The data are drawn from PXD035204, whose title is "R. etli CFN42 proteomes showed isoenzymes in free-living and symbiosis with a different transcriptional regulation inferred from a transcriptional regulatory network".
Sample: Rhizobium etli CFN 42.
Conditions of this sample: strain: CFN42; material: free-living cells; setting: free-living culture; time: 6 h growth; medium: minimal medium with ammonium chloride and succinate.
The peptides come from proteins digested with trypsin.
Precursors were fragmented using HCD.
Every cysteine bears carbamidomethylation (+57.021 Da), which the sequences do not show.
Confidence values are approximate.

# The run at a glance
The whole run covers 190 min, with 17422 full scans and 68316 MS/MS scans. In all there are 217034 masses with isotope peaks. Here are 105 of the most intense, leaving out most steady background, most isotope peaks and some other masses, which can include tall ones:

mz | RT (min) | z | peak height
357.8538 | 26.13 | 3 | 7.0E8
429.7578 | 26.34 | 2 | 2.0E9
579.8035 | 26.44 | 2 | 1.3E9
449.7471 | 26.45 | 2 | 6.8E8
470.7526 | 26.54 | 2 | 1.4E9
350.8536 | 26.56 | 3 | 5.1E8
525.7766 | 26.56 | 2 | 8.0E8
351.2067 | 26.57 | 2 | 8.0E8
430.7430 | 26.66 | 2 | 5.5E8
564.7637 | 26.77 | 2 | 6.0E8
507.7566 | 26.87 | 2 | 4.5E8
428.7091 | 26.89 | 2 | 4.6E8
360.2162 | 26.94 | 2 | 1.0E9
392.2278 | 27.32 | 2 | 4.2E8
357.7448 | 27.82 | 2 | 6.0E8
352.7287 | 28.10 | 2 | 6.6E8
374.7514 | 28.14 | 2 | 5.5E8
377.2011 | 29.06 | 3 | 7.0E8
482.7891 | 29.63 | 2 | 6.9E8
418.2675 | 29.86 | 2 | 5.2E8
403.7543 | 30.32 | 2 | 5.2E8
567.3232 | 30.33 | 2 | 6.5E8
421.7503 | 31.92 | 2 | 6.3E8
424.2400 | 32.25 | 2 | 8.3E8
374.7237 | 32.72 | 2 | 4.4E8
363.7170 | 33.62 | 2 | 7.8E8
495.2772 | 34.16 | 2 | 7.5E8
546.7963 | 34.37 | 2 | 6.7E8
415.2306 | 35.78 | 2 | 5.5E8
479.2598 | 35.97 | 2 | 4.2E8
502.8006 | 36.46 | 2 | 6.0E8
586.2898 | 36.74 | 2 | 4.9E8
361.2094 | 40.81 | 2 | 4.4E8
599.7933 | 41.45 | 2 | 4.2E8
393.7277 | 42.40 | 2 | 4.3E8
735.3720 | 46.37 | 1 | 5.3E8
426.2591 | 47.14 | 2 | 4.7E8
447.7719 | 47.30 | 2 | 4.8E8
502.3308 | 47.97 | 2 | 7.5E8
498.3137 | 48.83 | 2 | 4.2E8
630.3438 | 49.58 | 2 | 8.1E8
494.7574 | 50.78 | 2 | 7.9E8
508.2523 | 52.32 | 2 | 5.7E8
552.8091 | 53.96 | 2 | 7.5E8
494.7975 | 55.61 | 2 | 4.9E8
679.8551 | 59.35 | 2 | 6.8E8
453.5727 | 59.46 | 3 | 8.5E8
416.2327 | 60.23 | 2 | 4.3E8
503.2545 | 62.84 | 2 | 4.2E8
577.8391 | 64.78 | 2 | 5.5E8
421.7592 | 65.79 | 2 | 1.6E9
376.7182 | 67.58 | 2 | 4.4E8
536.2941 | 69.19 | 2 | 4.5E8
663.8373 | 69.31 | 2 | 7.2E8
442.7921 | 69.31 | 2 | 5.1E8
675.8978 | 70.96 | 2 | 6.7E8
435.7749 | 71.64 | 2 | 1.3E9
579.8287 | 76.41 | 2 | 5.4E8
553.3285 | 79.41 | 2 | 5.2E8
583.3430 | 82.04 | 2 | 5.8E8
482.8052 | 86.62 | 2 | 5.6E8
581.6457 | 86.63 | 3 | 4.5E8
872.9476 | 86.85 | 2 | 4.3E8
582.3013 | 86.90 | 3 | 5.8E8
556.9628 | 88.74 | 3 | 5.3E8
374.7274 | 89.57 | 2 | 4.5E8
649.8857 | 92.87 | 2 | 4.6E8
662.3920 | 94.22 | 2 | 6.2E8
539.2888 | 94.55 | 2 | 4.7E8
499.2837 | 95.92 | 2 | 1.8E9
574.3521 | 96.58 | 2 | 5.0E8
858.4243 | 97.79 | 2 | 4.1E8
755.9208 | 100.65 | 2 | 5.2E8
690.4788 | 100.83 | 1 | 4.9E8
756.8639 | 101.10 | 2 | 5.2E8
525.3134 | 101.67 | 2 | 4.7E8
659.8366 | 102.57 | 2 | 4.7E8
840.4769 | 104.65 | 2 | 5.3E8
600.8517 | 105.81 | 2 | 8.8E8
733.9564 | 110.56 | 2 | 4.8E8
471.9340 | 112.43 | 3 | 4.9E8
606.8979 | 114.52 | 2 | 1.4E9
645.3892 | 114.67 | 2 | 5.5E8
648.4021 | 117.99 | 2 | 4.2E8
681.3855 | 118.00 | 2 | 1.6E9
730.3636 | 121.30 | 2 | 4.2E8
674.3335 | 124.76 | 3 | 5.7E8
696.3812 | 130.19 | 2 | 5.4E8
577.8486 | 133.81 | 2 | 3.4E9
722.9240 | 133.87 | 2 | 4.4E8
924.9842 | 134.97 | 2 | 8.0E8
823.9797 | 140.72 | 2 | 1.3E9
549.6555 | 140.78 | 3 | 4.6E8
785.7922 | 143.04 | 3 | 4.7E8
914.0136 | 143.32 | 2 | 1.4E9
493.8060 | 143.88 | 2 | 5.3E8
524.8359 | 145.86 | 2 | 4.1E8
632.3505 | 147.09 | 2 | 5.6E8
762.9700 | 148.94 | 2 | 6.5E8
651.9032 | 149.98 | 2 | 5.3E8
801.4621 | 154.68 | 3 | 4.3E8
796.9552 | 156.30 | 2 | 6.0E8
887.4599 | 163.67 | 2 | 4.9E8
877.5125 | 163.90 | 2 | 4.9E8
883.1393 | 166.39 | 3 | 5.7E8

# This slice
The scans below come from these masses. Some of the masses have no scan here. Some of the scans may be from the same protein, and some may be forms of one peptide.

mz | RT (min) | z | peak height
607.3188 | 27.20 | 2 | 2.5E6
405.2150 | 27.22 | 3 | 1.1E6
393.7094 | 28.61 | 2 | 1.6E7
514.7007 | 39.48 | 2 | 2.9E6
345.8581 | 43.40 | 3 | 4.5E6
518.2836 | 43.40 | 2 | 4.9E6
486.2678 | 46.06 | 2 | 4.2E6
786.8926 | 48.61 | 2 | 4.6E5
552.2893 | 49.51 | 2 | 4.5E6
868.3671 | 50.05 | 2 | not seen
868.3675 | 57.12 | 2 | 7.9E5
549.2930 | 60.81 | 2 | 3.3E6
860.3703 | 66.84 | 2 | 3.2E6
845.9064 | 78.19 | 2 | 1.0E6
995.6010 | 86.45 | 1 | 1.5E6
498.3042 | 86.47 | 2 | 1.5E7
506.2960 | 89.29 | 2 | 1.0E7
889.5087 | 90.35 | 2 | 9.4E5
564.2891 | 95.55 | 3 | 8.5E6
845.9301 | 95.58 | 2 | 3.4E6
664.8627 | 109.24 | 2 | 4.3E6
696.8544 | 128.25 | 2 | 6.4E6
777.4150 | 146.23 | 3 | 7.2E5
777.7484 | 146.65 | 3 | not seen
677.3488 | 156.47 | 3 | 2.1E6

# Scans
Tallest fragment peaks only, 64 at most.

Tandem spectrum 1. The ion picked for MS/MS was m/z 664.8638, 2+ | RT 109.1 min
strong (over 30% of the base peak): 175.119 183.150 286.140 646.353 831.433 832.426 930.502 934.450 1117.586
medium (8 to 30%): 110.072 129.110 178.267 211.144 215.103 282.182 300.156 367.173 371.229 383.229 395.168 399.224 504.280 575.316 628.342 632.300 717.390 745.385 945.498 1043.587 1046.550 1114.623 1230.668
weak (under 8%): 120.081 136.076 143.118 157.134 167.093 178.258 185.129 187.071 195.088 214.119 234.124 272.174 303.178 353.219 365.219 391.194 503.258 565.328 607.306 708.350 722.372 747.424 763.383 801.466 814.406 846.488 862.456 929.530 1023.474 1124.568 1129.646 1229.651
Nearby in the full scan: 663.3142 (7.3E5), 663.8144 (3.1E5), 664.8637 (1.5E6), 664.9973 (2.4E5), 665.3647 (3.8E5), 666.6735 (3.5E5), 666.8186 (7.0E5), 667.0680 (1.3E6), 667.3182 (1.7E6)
Proposed sequence: VDALVNAAAITDR, secure, 99%
Fragment matches:
157.134  internal-AL-28
175.119  y1
185.129  internal-AL
187.071  internal-DA
214.119  internal-VN
215.103  b2
286.140  b3
300.156  internal-DAL
371.229  a4
391.194  y3
399.224  b4
504.280  y4
575.316  y5
628.342  y6-18
646.353  y6
717.390  y7
814.406  y8-17
831.433  y8
930.502  y9
1043.587  y10
1114.623  y11
1229.651  y12

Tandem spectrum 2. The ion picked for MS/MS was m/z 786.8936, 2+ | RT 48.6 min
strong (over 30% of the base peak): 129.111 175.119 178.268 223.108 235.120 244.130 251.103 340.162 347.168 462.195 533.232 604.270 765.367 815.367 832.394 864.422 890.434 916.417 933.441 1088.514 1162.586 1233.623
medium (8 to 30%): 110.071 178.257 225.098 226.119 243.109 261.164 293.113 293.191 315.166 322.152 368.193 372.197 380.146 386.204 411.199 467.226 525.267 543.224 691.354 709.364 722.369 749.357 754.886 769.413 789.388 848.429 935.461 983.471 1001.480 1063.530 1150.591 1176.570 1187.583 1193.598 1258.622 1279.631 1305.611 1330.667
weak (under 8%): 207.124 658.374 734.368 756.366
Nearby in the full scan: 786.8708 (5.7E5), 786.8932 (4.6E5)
Proposed sequence: GSVAAVSHPQEVAPHS, secure, 99%
Fragment matches:
110.071  H immonium
225.098  y2-18
226.119  b3-18
243.109  y2
244.130  b3
315.166  b4
322.152  y3-18
340.162  y3
368.193  b5-18
386.204  b5
411.199  y4
525.267  internal-PQEVA
691.354  b8-18
709.364  b8
734.368  b15^2+
749.357  y7-18
864.422  y8
983.471  y9-18
1001.480  y9
1088.514  y10
1162.586  b12
1187.583  y11
1233.623  b13
1258.622  y12
1330.667  b14

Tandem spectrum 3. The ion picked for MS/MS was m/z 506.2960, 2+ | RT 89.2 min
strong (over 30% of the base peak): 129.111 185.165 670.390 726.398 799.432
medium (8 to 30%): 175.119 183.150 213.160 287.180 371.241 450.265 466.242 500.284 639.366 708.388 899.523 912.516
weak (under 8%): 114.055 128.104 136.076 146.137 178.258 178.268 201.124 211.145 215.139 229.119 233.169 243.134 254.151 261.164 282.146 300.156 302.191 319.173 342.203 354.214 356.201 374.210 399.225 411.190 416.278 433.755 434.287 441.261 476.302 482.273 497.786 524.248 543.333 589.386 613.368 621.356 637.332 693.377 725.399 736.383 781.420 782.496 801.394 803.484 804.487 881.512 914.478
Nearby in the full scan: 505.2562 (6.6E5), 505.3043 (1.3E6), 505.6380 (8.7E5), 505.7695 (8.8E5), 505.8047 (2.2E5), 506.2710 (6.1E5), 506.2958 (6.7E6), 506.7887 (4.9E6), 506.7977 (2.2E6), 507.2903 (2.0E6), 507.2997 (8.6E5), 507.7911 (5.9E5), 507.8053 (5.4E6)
Proposed sequence: VLEGLEPVR, secure, 99%
Fragment matches:
175.119  y1
185.165  a2
213.160  b2
215.139  internal-LE-28
243.134  internal-LE
282.146  internal-LEG-18
300.156  internal-LEG
342.203  b3
354.214  y3-17
371.241  y3
399.225  b4
482.273  y4-18
497.786  p-17^2+
500.284  y4
613.368  y5
670.390  y6
781.420  y7-18
799.432  y7
912.516  y8

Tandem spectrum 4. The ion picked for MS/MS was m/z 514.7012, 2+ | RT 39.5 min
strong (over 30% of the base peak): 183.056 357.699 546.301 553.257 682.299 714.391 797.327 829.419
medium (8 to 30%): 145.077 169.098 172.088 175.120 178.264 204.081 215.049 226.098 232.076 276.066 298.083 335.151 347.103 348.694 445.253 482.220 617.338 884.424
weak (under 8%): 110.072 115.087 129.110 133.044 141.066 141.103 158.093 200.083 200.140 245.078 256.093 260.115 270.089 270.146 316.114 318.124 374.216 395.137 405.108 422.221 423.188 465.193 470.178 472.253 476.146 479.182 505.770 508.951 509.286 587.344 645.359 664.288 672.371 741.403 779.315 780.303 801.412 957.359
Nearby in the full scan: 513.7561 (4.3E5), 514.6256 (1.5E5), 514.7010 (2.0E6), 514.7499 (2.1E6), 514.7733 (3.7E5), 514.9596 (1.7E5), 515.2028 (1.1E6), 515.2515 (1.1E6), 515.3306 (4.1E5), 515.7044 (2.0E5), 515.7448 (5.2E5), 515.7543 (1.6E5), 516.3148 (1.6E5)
Proposed sequence: ACDEAFCR, secure, 99%
Fragment matches:
133.044  C(cam) immonium
158.093  y1-17
175.120  y1
204.081  a2
232.076  b2
316.114  internal-DEA
318.124  y2-17
335.151  y2
347.103  b3
405.108  internal-CDE
465.193  y3-17
470.178  y7-18^2+
476.146  b4
479.182  y7^2+
482.220  y3
553.257  y4
664.288  y5-18
682.299  y5
779.315  y6-18
780.303  y6-17
797.327  y6
957.359  y7

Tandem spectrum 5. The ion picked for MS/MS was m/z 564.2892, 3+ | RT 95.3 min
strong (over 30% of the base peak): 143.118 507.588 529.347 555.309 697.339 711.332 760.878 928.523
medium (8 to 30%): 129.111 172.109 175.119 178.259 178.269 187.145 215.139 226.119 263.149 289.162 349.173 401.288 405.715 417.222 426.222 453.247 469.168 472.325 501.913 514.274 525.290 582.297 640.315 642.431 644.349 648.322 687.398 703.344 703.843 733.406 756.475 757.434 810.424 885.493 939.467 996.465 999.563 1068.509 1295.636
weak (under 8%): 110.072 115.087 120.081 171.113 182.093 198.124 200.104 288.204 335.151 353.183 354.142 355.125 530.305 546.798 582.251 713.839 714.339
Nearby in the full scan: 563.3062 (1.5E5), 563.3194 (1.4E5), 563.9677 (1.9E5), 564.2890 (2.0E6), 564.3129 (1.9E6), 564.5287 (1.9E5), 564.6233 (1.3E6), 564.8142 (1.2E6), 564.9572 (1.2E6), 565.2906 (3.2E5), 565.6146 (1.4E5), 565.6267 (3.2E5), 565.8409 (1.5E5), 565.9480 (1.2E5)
Proposed sequence: GLPQGGLEELGDVHNR, secure, 99%
Fragment matches:
110.072  H immonium
143.118  a2
171.113  b2
175.119  y1
263.149  y4^2+
289.162  y2
349.173  y6^2+
405.715  y7^2+
426.222  y3
453.247  b5
507.588  y14^3+
525.290  y4
582.297  y10-18^2+
640.315  y5
648.322  y12^2+
697.339  y6
703.344  y13-18^2+
703.843  y13-17^2+
760.878  y14^2+
810.424  y7
939.467  y8
1068.509  y9
1295.636  y12
Apparently also in the isolation window: ELGALNIGGAGR (2+), giving y5 417.222, y6 530.305, y7 644.349, y8 757.434, y10 885.493

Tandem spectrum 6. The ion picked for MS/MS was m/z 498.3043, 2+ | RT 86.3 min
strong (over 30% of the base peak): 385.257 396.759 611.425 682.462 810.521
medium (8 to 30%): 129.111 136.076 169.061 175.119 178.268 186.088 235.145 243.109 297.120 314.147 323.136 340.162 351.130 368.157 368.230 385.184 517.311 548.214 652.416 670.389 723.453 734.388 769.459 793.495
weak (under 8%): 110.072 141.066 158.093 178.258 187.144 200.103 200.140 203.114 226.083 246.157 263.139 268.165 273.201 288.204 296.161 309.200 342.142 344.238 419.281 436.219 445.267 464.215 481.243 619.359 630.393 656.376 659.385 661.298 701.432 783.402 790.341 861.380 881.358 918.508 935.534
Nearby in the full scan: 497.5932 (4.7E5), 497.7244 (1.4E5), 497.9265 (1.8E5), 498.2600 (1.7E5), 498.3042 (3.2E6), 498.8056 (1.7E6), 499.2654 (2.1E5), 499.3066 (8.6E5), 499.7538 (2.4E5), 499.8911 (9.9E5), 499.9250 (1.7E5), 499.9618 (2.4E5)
Proposed sequence: ANQAILPLR, secure, 99%
Fragment matches:
158.093  a2
169.061  b2-17
175.119  y1
186.088  b2
200.103  internal-QA
243.109  internal-NQ
288.204  y2
297.120  b3-17
314.147  b3
368.157  b4-17
368.230  y3-17
385.184  b4
385.257  y3
481.243  b5-17
611.425  y5
682.462  y6
793.495  y7-17
810.521  y7

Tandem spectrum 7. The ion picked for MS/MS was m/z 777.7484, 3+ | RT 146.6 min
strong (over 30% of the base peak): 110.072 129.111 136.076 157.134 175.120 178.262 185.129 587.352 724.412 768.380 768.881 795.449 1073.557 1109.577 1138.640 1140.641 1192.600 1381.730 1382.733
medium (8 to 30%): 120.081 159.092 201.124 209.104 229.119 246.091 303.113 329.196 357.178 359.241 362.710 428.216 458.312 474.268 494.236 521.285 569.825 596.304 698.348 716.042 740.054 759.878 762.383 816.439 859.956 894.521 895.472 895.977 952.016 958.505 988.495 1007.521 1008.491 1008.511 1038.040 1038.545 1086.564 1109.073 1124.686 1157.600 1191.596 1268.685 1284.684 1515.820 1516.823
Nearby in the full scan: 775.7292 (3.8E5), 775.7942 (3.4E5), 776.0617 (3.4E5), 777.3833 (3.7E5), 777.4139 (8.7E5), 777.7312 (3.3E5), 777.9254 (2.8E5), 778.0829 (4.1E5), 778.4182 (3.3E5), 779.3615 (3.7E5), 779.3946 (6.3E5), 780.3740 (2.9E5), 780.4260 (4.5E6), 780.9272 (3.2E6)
Proposed sequence: LAAGDLASHINEPFVAHLDALR via the M+1 peak, secure, 99%
Fragment matches:
110.072  H immonium
120.081  F immonium
157.134  a2
175.120  y1
185.129  b2
201.124  internal-DL-28
209.104  internal-AH
229.119  internal-DL
357.178  internal-INE
359.241  y3
362.710  y6^2+
428.216  b5
474.268  y4
494.236  internal-HINE
569.825  y10^2+
587.352  y5
716.042  y20^3+
724.412  y6
795.449  y7
816.439  y14^2+
859.956  y15^2+
894.521  y8
895.472  y16^2+
895.977  y16^2+ iso1
952.016  y17^2+
1038.040  y19^2+
1038.545  y19^2+ iso1
1073.557  y20^2+
1109.073  y21^2+
1109.577  y21^2+ iso1
1138.640  y10
1192.600  b12
1381.730  y12
1382.733  y12 iso1

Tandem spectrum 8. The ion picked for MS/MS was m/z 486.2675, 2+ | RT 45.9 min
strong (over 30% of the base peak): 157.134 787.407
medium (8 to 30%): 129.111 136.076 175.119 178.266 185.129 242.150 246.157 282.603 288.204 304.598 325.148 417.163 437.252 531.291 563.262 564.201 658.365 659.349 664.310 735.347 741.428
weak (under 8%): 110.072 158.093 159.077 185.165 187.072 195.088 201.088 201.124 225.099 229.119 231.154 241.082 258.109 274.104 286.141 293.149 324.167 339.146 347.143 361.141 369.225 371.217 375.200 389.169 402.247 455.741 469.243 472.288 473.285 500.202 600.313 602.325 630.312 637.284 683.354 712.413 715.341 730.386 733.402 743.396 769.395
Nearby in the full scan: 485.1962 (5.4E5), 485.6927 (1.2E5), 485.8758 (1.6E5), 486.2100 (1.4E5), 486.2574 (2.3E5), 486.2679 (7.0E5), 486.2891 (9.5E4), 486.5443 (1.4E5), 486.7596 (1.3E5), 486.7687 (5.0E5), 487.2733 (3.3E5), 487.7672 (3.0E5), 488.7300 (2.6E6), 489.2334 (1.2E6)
Proposed sequence: AIGAGANEIR, secure, 99%
Fragment matches:
157.134  a2
158.093  y1-17
175.119  y1
185.129  b2
242.150  b3
288.204  y2
531.291  y4
602.325  y5
659.349  y6
730.386  y7
769.395  y8-18
787.407  y8

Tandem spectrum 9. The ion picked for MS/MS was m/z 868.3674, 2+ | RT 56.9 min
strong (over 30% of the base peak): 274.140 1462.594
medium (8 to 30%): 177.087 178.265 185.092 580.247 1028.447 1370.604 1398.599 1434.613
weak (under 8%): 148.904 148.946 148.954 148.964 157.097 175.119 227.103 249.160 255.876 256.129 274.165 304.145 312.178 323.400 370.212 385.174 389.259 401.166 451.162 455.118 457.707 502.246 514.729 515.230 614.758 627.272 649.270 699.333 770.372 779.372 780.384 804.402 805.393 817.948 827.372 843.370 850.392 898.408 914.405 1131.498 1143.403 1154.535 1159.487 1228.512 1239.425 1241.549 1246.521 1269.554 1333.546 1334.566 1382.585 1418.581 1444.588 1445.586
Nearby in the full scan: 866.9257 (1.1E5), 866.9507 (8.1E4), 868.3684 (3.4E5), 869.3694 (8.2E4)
Proposed sequence: M[+15.9949]RPTPEDANMSSEPSA, secure, 99%
Fragment matches:
157.097  internal-PS-28
177.087  y2
185.092  internal-PS
227.103  internal-PE
256.129  y3-18
274.140  y3
304.145  b2
385.174  y4-18
401.166  internal-SSEP
457.707  b8^2+
502.246  b4
514.729  b9^2+
515.230  b9^2+ iso1
580.247  b10^2+
614.758  b11-18^2+
779.372  b7-64
843.370  b7
914.405  b8
1028.447  b9
1131.498  a10
1159.487  b10
1228.512  b11-18
1246.521  b11
1269.554  b12-64
1333.546  b12
1398.599  b13-64
1444.588  b13-18
1445.586  b13-17
1462.594  b13

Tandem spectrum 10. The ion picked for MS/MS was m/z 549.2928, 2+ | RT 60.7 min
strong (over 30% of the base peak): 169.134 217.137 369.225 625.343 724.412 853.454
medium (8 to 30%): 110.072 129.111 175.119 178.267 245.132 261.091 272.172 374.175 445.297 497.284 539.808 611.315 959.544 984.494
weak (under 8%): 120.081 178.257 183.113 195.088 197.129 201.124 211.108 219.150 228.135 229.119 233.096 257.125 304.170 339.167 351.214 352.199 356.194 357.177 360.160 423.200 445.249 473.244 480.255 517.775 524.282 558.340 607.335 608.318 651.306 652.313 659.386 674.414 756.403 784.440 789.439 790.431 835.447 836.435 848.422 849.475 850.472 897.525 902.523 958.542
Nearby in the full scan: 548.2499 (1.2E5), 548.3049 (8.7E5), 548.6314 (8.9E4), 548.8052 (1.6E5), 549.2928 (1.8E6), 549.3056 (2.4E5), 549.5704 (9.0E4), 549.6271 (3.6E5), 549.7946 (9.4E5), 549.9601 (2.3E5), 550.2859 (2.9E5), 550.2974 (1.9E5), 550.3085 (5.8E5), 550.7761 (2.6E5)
Proposed sequence: LMEVQQPPR, secure, 99%
Fragment matches:
175.119  y1
201.124  internal-EV-28
211.108  internal-EV-18
217.137  a2
228.135  internal-VQ
229.119  internal-EV
233.096  internal-ME-28
245.132  b2
257.125  internal-QQ
261.091  internal-ME
272.172  y2
339.167  internal-EVQ-18
351.214  y3-18
352.199  y3-17
356.194  internal-VQQ
357.177  internal-EVQ
360.160  internal-MEV
369.225  y3
374.175  b3
445.249  a4
473.244  b4
480.255  y4-17
497.284  y4
608.318  y5-17
625.343  y5
724.412  y6
835.447  y7-18
836.435  y7-17
853.454  y7
984.494  y8

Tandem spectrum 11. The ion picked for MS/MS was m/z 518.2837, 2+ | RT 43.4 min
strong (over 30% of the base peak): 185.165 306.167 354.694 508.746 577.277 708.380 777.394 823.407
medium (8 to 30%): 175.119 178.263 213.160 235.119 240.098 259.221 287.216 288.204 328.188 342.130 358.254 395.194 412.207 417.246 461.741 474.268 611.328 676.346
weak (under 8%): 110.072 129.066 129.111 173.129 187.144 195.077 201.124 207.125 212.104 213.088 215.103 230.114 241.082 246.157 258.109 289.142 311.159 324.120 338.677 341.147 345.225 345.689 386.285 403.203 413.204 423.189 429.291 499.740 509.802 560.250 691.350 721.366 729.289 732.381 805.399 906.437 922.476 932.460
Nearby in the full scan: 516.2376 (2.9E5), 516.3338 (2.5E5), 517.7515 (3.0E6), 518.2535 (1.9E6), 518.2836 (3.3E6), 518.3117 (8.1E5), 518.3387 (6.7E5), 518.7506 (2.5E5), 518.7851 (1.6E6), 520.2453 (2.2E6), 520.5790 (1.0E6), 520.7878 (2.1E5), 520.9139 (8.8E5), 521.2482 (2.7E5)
Proposed sequence: LVDPHEVAR, secure, 99%
Fragment matches:
110.072  H immonium
175.119  y1
185.165  a2
207.125  internal-PH-28
213.088  internal-DP
213.160  b2
215.103  internal-VD
235.119  internal-PH
246.157  y2
306.167  y5^2+
328.188  b3
345.225  y3
345.689  y6-18^2+
354.694  y6^2+
403.203  y7-18^2+
412.207  y7^2+
461.741  y8^2+
474.268  y4
611.328  y5
708.380  y6
805.399  y7-18
823.407  y7
922.476  y8
Apparently also in the isolation window: QETVCEIR (2+), giving b2 258.109, y2 288.204, y3 417.246, y4 577.277, y5 676.346, y6 777.394, y7 906.437

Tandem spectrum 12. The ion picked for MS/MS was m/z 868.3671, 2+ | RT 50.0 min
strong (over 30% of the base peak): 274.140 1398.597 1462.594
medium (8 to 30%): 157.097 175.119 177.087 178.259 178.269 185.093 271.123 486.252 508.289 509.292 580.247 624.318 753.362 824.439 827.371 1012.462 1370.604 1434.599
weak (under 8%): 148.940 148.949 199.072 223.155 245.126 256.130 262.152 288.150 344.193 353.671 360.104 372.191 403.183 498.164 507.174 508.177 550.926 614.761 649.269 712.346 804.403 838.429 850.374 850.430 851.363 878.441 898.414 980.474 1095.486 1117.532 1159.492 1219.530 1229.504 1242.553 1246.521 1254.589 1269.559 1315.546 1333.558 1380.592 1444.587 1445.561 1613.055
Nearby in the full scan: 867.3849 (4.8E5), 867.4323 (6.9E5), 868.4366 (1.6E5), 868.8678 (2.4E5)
The same precursor as scan 9, but 7 min earlier. A modification may sit on another residue here, which would move the fragments between the two sites. The peaks in common include scan 9's b10, b10^2+, b11, b12, b13, y2 and y3.
Proposed sequence: MRPTPEDANM[+15.9949]SSEPSA, secure, 99%
Fragment matches:
157.097  internal-PS-28
177.087  y2
185.093  internal-PS
256.130  y3-18
271.123  b2-17
274.140  y3
288.150  b2
403.183  y4
486.252  b4
580.247  b10^2+
614.761  b11-18^2+
712.346  b6
827.371  b7
898.414  b8
1012.462  b9
1095.486  b10-64
1159.492  b10
1229.504  b11-17
1246.521  b11
1269.559  b12-64
1315.546  b12-18
1333.558  b12
1398.597  b13-64
1434.599  a13
1444.587  b13-18
1445.561  b13-17
1462.594  b13

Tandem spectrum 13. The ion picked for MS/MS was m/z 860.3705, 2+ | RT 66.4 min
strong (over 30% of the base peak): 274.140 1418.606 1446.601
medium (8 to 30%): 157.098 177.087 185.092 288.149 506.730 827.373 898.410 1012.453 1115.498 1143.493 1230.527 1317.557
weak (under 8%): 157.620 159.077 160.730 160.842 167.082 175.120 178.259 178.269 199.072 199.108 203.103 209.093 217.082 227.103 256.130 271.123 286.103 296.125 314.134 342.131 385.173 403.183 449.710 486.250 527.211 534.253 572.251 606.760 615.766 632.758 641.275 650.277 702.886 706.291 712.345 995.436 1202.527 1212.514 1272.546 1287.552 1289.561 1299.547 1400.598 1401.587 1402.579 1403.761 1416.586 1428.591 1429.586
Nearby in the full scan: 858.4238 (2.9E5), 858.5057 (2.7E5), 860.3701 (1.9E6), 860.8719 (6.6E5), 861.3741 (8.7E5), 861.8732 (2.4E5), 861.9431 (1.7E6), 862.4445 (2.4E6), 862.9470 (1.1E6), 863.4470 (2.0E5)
Relative to scan 12, this peptide measures about 15.99 Da lighter. Shared peaks include scan 12's b4, b6, b7, b8, b9, y2, y3 and y4. Shifted by that mass, divided by the ion's charge: that scan's b10 to 1143.493, b10^2+ to 572.251, b11 to 1230.527, b12 to 1317.557, b13 to 1446.601.
Proposed sequence: MRPTPEDANMSSEPSA, secure, 99%
Fragment matches:
157.098  internal-PS-28
159.077  y2-18
167.082  internal-PS-18
177.087  y2
185.092  internal-PS
199.072  internal-SE-18
199.108  internal-PT
209.093  internal-PE-18
217.082  internal-SE
227.103  internal-PE
256.130  y3-18
271.123  b2-17
274.140  y3
288.149  b2
296.125  internal-SEP-18
314.134  internal-SEP
342.131  internal-PED
385.173  y4-18
403.183  y4
449.710  b8^2+
486.250  b4
506.730  b9^2+
527.211  internal-PEDAN
572.251  b10^2+
606.760  b11-18^2+
615.766  b11^2+
650.277  b12-18^2+
712.345  b6
827.373  b7
898.410  b8
995.436  b9-17
1012.453  b9
1115.498  a10
1143.493  b10
1202.527  a11
1212.514  b11-18
1230.527  b11
1289.561  a12
1299.547  b12-18
1317.557  b12
1418.606  a13
1428.591  b13-18
1429.586  b13-17
1446.601  b13

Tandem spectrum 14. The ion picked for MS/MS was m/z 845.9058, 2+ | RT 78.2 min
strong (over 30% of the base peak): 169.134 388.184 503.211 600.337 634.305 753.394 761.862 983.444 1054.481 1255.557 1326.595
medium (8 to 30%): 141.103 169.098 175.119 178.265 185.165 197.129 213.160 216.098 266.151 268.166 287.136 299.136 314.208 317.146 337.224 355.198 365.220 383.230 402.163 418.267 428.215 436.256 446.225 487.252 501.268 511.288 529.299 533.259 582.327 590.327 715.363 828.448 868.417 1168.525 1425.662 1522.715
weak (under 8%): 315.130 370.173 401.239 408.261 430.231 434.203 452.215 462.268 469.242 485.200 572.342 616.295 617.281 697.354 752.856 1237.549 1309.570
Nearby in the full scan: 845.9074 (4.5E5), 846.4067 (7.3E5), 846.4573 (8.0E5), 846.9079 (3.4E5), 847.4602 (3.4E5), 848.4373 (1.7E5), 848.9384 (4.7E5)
Proposed sequence: PAPVASNADDYGASSIR, secure, 99%
Fragment matches:
141.103  a2
169.098  b2
169.134  internal-PV-28
175.119  y1
197.129  internal-PV
216.098  internal-GAS
266.151  b3
268.166  internal-APV
337.224  a4
355.198  internal-PVAS
365.220  b4
408.261  a5
436.256  b5
462.268  y4
469.242  internal-PVASN
590.327  y6
752.856  y15-18^2+
753.394  y7
761.862  y15^2+
868.417  y8
983.444  y9
1054.481  y10
1168.525  y11
1237.549  y12-18
1255.557  y12
1309.570  y13-17
1326.595  y13
1425.662  y14
1522.715  y15

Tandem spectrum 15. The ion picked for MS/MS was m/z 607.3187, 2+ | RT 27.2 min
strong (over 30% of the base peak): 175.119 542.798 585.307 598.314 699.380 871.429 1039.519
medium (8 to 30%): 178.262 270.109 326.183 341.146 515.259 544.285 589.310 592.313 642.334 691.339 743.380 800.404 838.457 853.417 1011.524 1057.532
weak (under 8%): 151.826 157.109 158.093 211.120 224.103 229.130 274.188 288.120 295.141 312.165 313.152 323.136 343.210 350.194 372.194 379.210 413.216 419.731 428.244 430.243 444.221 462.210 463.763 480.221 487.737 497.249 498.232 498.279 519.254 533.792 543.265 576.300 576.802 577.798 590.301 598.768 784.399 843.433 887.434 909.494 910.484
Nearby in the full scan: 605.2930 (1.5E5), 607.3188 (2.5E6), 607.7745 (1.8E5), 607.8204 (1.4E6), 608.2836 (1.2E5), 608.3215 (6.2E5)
Proposed sequence: EGTARPTASPAR, secure, 99%
Fragment matches:
157.109  y1-18
158.093  y1-17
175.119  y1
229.130  y2-17
270.109  b3-18
288.120  b3
326.183  y3-17
341.146  b4-18
343.210  y3
350.194  y7^2+
413.216  y4-17
419.731  y8-17^2+
428.244  y8^2+
430.243  y4
463.763  y9^2+
497.249  b5-18
498.232  b5-17
515.259  b5
533.792  y11-18^2+
542.798  y11^2+
585.307  y6-17
598.314  p-18^2+
699.380  y7
784.399  b8
838.457  y8-17
843.433  a9
853.417  b9-18
871.429  b9
909.494  y9-17
1011.524  a11
1039.519  b11

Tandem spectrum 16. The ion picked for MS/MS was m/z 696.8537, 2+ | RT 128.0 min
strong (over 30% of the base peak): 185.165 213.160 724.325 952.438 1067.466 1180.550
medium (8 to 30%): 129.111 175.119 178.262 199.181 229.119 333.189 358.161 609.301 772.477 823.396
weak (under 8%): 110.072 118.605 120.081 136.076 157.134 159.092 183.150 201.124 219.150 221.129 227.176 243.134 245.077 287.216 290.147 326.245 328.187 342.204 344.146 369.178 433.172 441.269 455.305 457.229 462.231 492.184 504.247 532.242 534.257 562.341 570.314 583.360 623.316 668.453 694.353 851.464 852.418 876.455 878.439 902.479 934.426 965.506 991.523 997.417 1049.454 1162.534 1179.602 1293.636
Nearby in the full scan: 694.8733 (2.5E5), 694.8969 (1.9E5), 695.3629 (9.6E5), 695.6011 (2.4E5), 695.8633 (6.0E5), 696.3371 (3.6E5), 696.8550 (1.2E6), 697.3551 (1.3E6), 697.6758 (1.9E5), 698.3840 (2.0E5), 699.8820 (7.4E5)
Proposed sequence: VLIDEVDFEGTR, secure, 99%
Fragment matches:
120.081  F immonium
175.119  y1
185.165  a2
199.181  internal-LI-28
201.124  internal-ID-28
213.160  b2
227.176  internal-LI
229.119  internal-ID
245.077  internal-DE
326.245  b3
333.189  y3
342.204  internal-LID
344.146  internal-DEV
358.161  internal-IDE
441.269  b4
457.229  internal-IDEV
462.231  y4
570.314  b5
609.301  y5
724.325  y6
823.396  y7
934.426  y8-18
952.438  y8
1049.454  y9-18
1067.466  y9
1162.534  y10-18
1180.550  y10
1293.636  y11

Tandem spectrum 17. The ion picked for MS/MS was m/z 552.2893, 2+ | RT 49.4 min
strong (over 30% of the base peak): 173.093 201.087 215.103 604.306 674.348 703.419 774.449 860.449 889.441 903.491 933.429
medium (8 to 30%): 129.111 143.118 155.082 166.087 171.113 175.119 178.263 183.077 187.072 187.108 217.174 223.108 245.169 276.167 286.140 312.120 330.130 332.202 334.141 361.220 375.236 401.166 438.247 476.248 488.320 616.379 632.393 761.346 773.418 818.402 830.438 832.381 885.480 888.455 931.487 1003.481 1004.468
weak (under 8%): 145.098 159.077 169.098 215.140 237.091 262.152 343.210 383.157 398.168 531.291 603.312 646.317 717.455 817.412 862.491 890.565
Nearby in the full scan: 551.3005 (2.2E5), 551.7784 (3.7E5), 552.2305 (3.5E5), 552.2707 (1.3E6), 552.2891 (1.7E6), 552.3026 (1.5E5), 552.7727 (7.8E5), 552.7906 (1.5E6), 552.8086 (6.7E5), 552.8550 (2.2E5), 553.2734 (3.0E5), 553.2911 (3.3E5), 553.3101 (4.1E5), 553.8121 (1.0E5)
Proposed sequence: AEEASQLVTR, secure, 99%
Fragment matches:
159.077  internal-AS
173.093  a2
175.119  y1
183.077  b2-18
201.087  b2
276.167  y2
312.120  b3-18
330.130  b3
375.236  y3
383.157  b4-18
401.166  b4
488.320  y4
616.379  y5
774.449  y7
885.480  y8-18
903.491  y8
Apparently also in the isolation window: AVTADDLQDR (2+), giving b2 171.113, y4 531.291, y5 646.317, y6 761.346, y7 832.381, y8 933.429

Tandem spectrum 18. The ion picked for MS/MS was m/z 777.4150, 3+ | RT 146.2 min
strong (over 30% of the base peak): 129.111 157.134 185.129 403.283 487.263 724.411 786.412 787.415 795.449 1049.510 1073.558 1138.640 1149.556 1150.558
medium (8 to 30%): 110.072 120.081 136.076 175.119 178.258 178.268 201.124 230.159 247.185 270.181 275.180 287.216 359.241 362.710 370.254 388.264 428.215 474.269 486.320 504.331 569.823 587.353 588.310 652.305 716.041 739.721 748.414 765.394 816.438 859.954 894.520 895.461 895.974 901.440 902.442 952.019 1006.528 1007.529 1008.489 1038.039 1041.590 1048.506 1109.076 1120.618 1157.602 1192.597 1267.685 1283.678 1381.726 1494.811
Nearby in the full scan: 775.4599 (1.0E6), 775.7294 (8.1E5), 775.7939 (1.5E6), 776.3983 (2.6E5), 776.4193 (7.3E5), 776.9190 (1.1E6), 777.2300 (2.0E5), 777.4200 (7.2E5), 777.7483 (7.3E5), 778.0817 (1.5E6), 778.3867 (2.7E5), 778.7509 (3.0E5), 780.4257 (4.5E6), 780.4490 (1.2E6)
Proposed sequence: LAAGDLASHINEPFVAHLDALR, secure, 99%
Fragment matches:
110.072  H immonium
120.081  F immonium
157.134  a2
175.119  y1
185.129  b2
359.241  y3
362.710  y6^2+
428.215  b5
474.269  y4
569.823  y10^2+
587.353  y5
716.041  y20^3+
724.411  y6
739.721  y21^3+
795.449  y7
816.438  y14^2+
859.954  y15^2+
894.520  y8
952.019  y17^2+
1038.039  y19^2+
1041.590  y9
1073.558  y20^2+
1109.076  y21^2+
1138.640  y10
1192.597  b12
1267.685  y11
1381.726  y12
1494.811  y13

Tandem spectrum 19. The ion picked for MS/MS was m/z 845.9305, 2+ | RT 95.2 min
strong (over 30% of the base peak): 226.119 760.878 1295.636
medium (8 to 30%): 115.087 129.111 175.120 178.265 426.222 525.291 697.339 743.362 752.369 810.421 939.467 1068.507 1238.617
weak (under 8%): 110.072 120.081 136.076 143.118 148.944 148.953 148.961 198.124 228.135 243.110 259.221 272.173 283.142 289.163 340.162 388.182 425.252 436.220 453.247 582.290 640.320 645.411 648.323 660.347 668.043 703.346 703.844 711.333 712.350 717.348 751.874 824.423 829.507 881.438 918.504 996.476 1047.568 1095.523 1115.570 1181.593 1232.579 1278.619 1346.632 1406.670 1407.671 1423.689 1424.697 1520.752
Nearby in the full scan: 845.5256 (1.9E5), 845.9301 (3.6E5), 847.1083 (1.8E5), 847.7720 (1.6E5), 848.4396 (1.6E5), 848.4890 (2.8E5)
The same neutral mass as scan 5, at another charge and at about the same time. Shared peaks include scan 5's y5, y6, y7, y8, y9, y12, y12^2+ and y14^2+.
Proposed sequence: GLPQGGLEELGDVHNR, secure, 99%
Fragment matches:
110.072  H immonium
143.118  a2
175.120  y1
198.124  internal-PQ-28
226.119  internal-PQ
228.135  internal-GGL
243.110  internal-QGG
283.142  internal-PQG
289.163  y2
340.162  internal-PQGG
425.252  a5
426.222  y3
436.220  b5-17
453.247  b5
525.291  y4
582.290  y10-18^2+
640.320  y5
648.323  y12^2+
697.339  y6
703.346  y13-18^2+
703.844  y13-17^2+
712.350  y13^2+
751.874  y14-18^2+
752.369  y14-17^2+
760.878  y14^2+
810.421  y7
881.438  b9
939.467  y8
1068.507  y9
1181.593  y10
1238.617  y11
1278.619  y12-17
1295.636  y12
1406.670  y13-17
1407.671  y13-17 iso1
1423.689  y13
1424.697  y13 iso1
1520.752  y14

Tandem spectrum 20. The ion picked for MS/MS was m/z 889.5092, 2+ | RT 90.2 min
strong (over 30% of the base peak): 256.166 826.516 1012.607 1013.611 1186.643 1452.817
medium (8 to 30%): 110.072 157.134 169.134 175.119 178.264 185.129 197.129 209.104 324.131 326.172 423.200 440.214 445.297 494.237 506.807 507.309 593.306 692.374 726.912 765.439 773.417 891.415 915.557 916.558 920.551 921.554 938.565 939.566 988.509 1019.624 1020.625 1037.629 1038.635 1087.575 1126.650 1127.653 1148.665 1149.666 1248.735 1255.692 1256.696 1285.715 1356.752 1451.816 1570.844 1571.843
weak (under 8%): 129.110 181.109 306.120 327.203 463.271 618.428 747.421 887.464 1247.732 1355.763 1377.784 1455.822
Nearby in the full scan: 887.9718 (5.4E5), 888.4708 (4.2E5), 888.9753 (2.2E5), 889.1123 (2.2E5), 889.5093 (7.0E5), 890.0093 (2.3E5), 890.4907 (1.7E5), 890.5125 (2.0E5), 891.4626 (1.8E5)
Proposed sequence: no peptide assigned

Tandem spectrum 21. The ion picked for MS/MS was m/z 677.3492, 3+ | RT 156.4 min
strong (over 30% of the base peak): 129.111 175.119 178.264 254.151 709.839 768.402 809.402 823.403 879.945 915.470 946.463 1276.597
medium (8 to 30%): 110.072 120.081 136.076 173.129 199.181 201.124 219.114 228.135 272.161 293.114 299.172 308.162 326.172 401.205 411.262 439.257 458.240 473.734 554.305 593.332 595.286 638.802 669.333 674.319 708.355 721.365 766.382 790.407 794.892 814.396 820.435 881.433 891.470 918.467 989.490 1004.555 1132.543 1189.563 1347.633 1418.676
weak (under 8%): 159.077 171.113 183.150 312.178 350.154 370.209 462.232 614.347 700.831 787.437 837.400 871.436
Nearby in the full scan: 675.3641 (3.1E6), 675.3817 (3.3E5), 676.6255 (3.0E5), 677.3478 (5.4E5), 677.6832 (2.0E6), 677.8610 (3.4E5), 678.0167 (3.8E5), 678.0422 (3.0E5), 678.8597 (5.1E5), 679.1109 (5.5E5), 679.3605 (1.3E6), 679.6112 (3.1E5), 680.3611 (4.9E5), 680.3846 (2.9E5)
Proposed sequence: ASILGGLAASGWHTSAMLMR, secure, 99%
Fragment matches:
110.072  H immonium
159.077  b2
171.113  internal-LG
173.129  internal-SI-28
175.119  y1
201.124  internal-SI
228.135  internal-LGG
254.151  b3-18
272.161  b3
299.172  internal-GGLA
473.734  y8^2+
595.286  y10^2+
638.802  y11^2+
674.319  y12^2+
700.831  y13-18^2+
708.355  y6
709.839  y13^2+
766.382  y14^2+
794.892  y15^2+
809.402  y7
814.396  y16-18^2+
823.403  y16^2+
871.436  y17-17^2+
879.945  y17^2+
946.463  y8
1132.543  y9
1189.563  y10
1276.597  y11
1347.633  y12
1418.676  y13

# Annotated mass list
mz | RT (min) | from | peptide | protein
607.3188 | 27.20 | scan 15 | EGTARPTASPAR | mcpAch
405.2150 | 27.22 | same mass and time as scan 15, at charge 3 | EGTARPTASPAR | mcpAch
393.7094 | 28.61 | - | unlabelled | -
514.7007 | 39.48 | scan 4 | ACDEAFCR | Oxidoreductase protein (Q2K3X8)
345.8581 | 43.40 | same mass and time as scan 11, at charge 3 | LVDPHEVAR | Oxidoreductase protein (Q2K3X8)
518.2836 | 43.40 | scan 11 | LVDPHEVAR | Oxidoreductase protein (Q2K3X8)
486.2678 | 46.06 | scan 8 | AIGAGANEIR | mcpAch
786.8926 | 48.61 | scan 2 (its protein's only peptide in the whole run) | GSVAAVSHPQEVAPHS | Probable transcriptional regulator protein, LacI family (Q2K8I6) (rests on one peptide)
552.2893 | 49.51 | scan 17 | AEEASQLVTR | mcpAch
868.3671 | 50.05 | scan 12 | MRPTPEDANM[+15.9949]SSEPSA | Probable enoyl-CoA hydratase protein (Q2K5T6)
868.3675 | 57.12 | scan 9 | M[+15.9949]RPTPEDANMSSEPSA | Probable enoyl-CoA hydratase protein (Q2K5T6)
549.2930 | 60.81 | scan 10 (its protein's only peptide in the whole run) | LMEVQQPPR | flgH (rests on one peptide)
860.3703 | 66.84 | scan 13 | MRPTPEDANMSSEPSA | Probable enoyl-CoA hydratase protein (Q2K5T6)
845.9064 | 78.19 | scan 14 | PAPVASNADDYGASSIR | parE
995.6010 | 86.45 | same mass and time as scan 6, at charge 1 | ANQAILPLR | parE
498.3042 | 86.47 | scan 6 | ANQAILPLR | parE
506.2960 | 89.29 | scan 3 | VLEGLEPVR | parE
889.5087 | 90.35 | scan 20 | unlabelled | -
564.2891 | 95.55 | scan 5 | GLPQGGLEELGDVHNR | parE
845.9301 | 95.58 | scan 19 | GLPQGGLEELGDVHNR | parE
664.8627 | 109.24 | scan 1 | VDALVNAAAITDR | Oxidoreductase protein (Q2K3X8)
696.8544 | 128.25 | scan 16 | VLIDEVDFEGTR | parE
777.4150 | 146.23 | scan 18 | LAAGDLASHINEPFVAHLDALR | mcpAch
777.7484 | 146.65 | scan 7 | LAAGDLASHINEPFVAHLDALR via the M+1 peak | mcpAch
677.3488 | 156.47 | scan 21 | ASILGGLAASGWHTSAMLMR | Probable enoyl-CoA hydratase protein (Q2K5T6)

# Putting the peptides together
- Scans 1, 4 and 11: 3 peptides of Oxidoreductase protein (RHE_CH03703, Q2K3X8). These scans cover residues 82-102 and 227-235 of its 273 residues.
- Scans 3, 5, 6, 14, 16 and 19: 5 peptides of DNA topoisomerase 4 subunit B (parE, Q2K867). These scans cover residues 11-36, 164-179, 462-470 and 619-630 of its 660 residues.
- Scans 7, 8, 15, 17 and 18: 4 peptides of Methyl-accepting chemotaxis protein (mcpAch, Q2KCT6). These scans cover residues 310-331, 354-363, 401-410 and 634-645 of its 672 residues.
- Scans 9, 12, 13 and 21: 2 peptides of Probable enoyl-CoA hydratase protein (RHE_CH03033, Q2K5T6). These scans cover residues 55-74 and 153-168 of its 168 residues.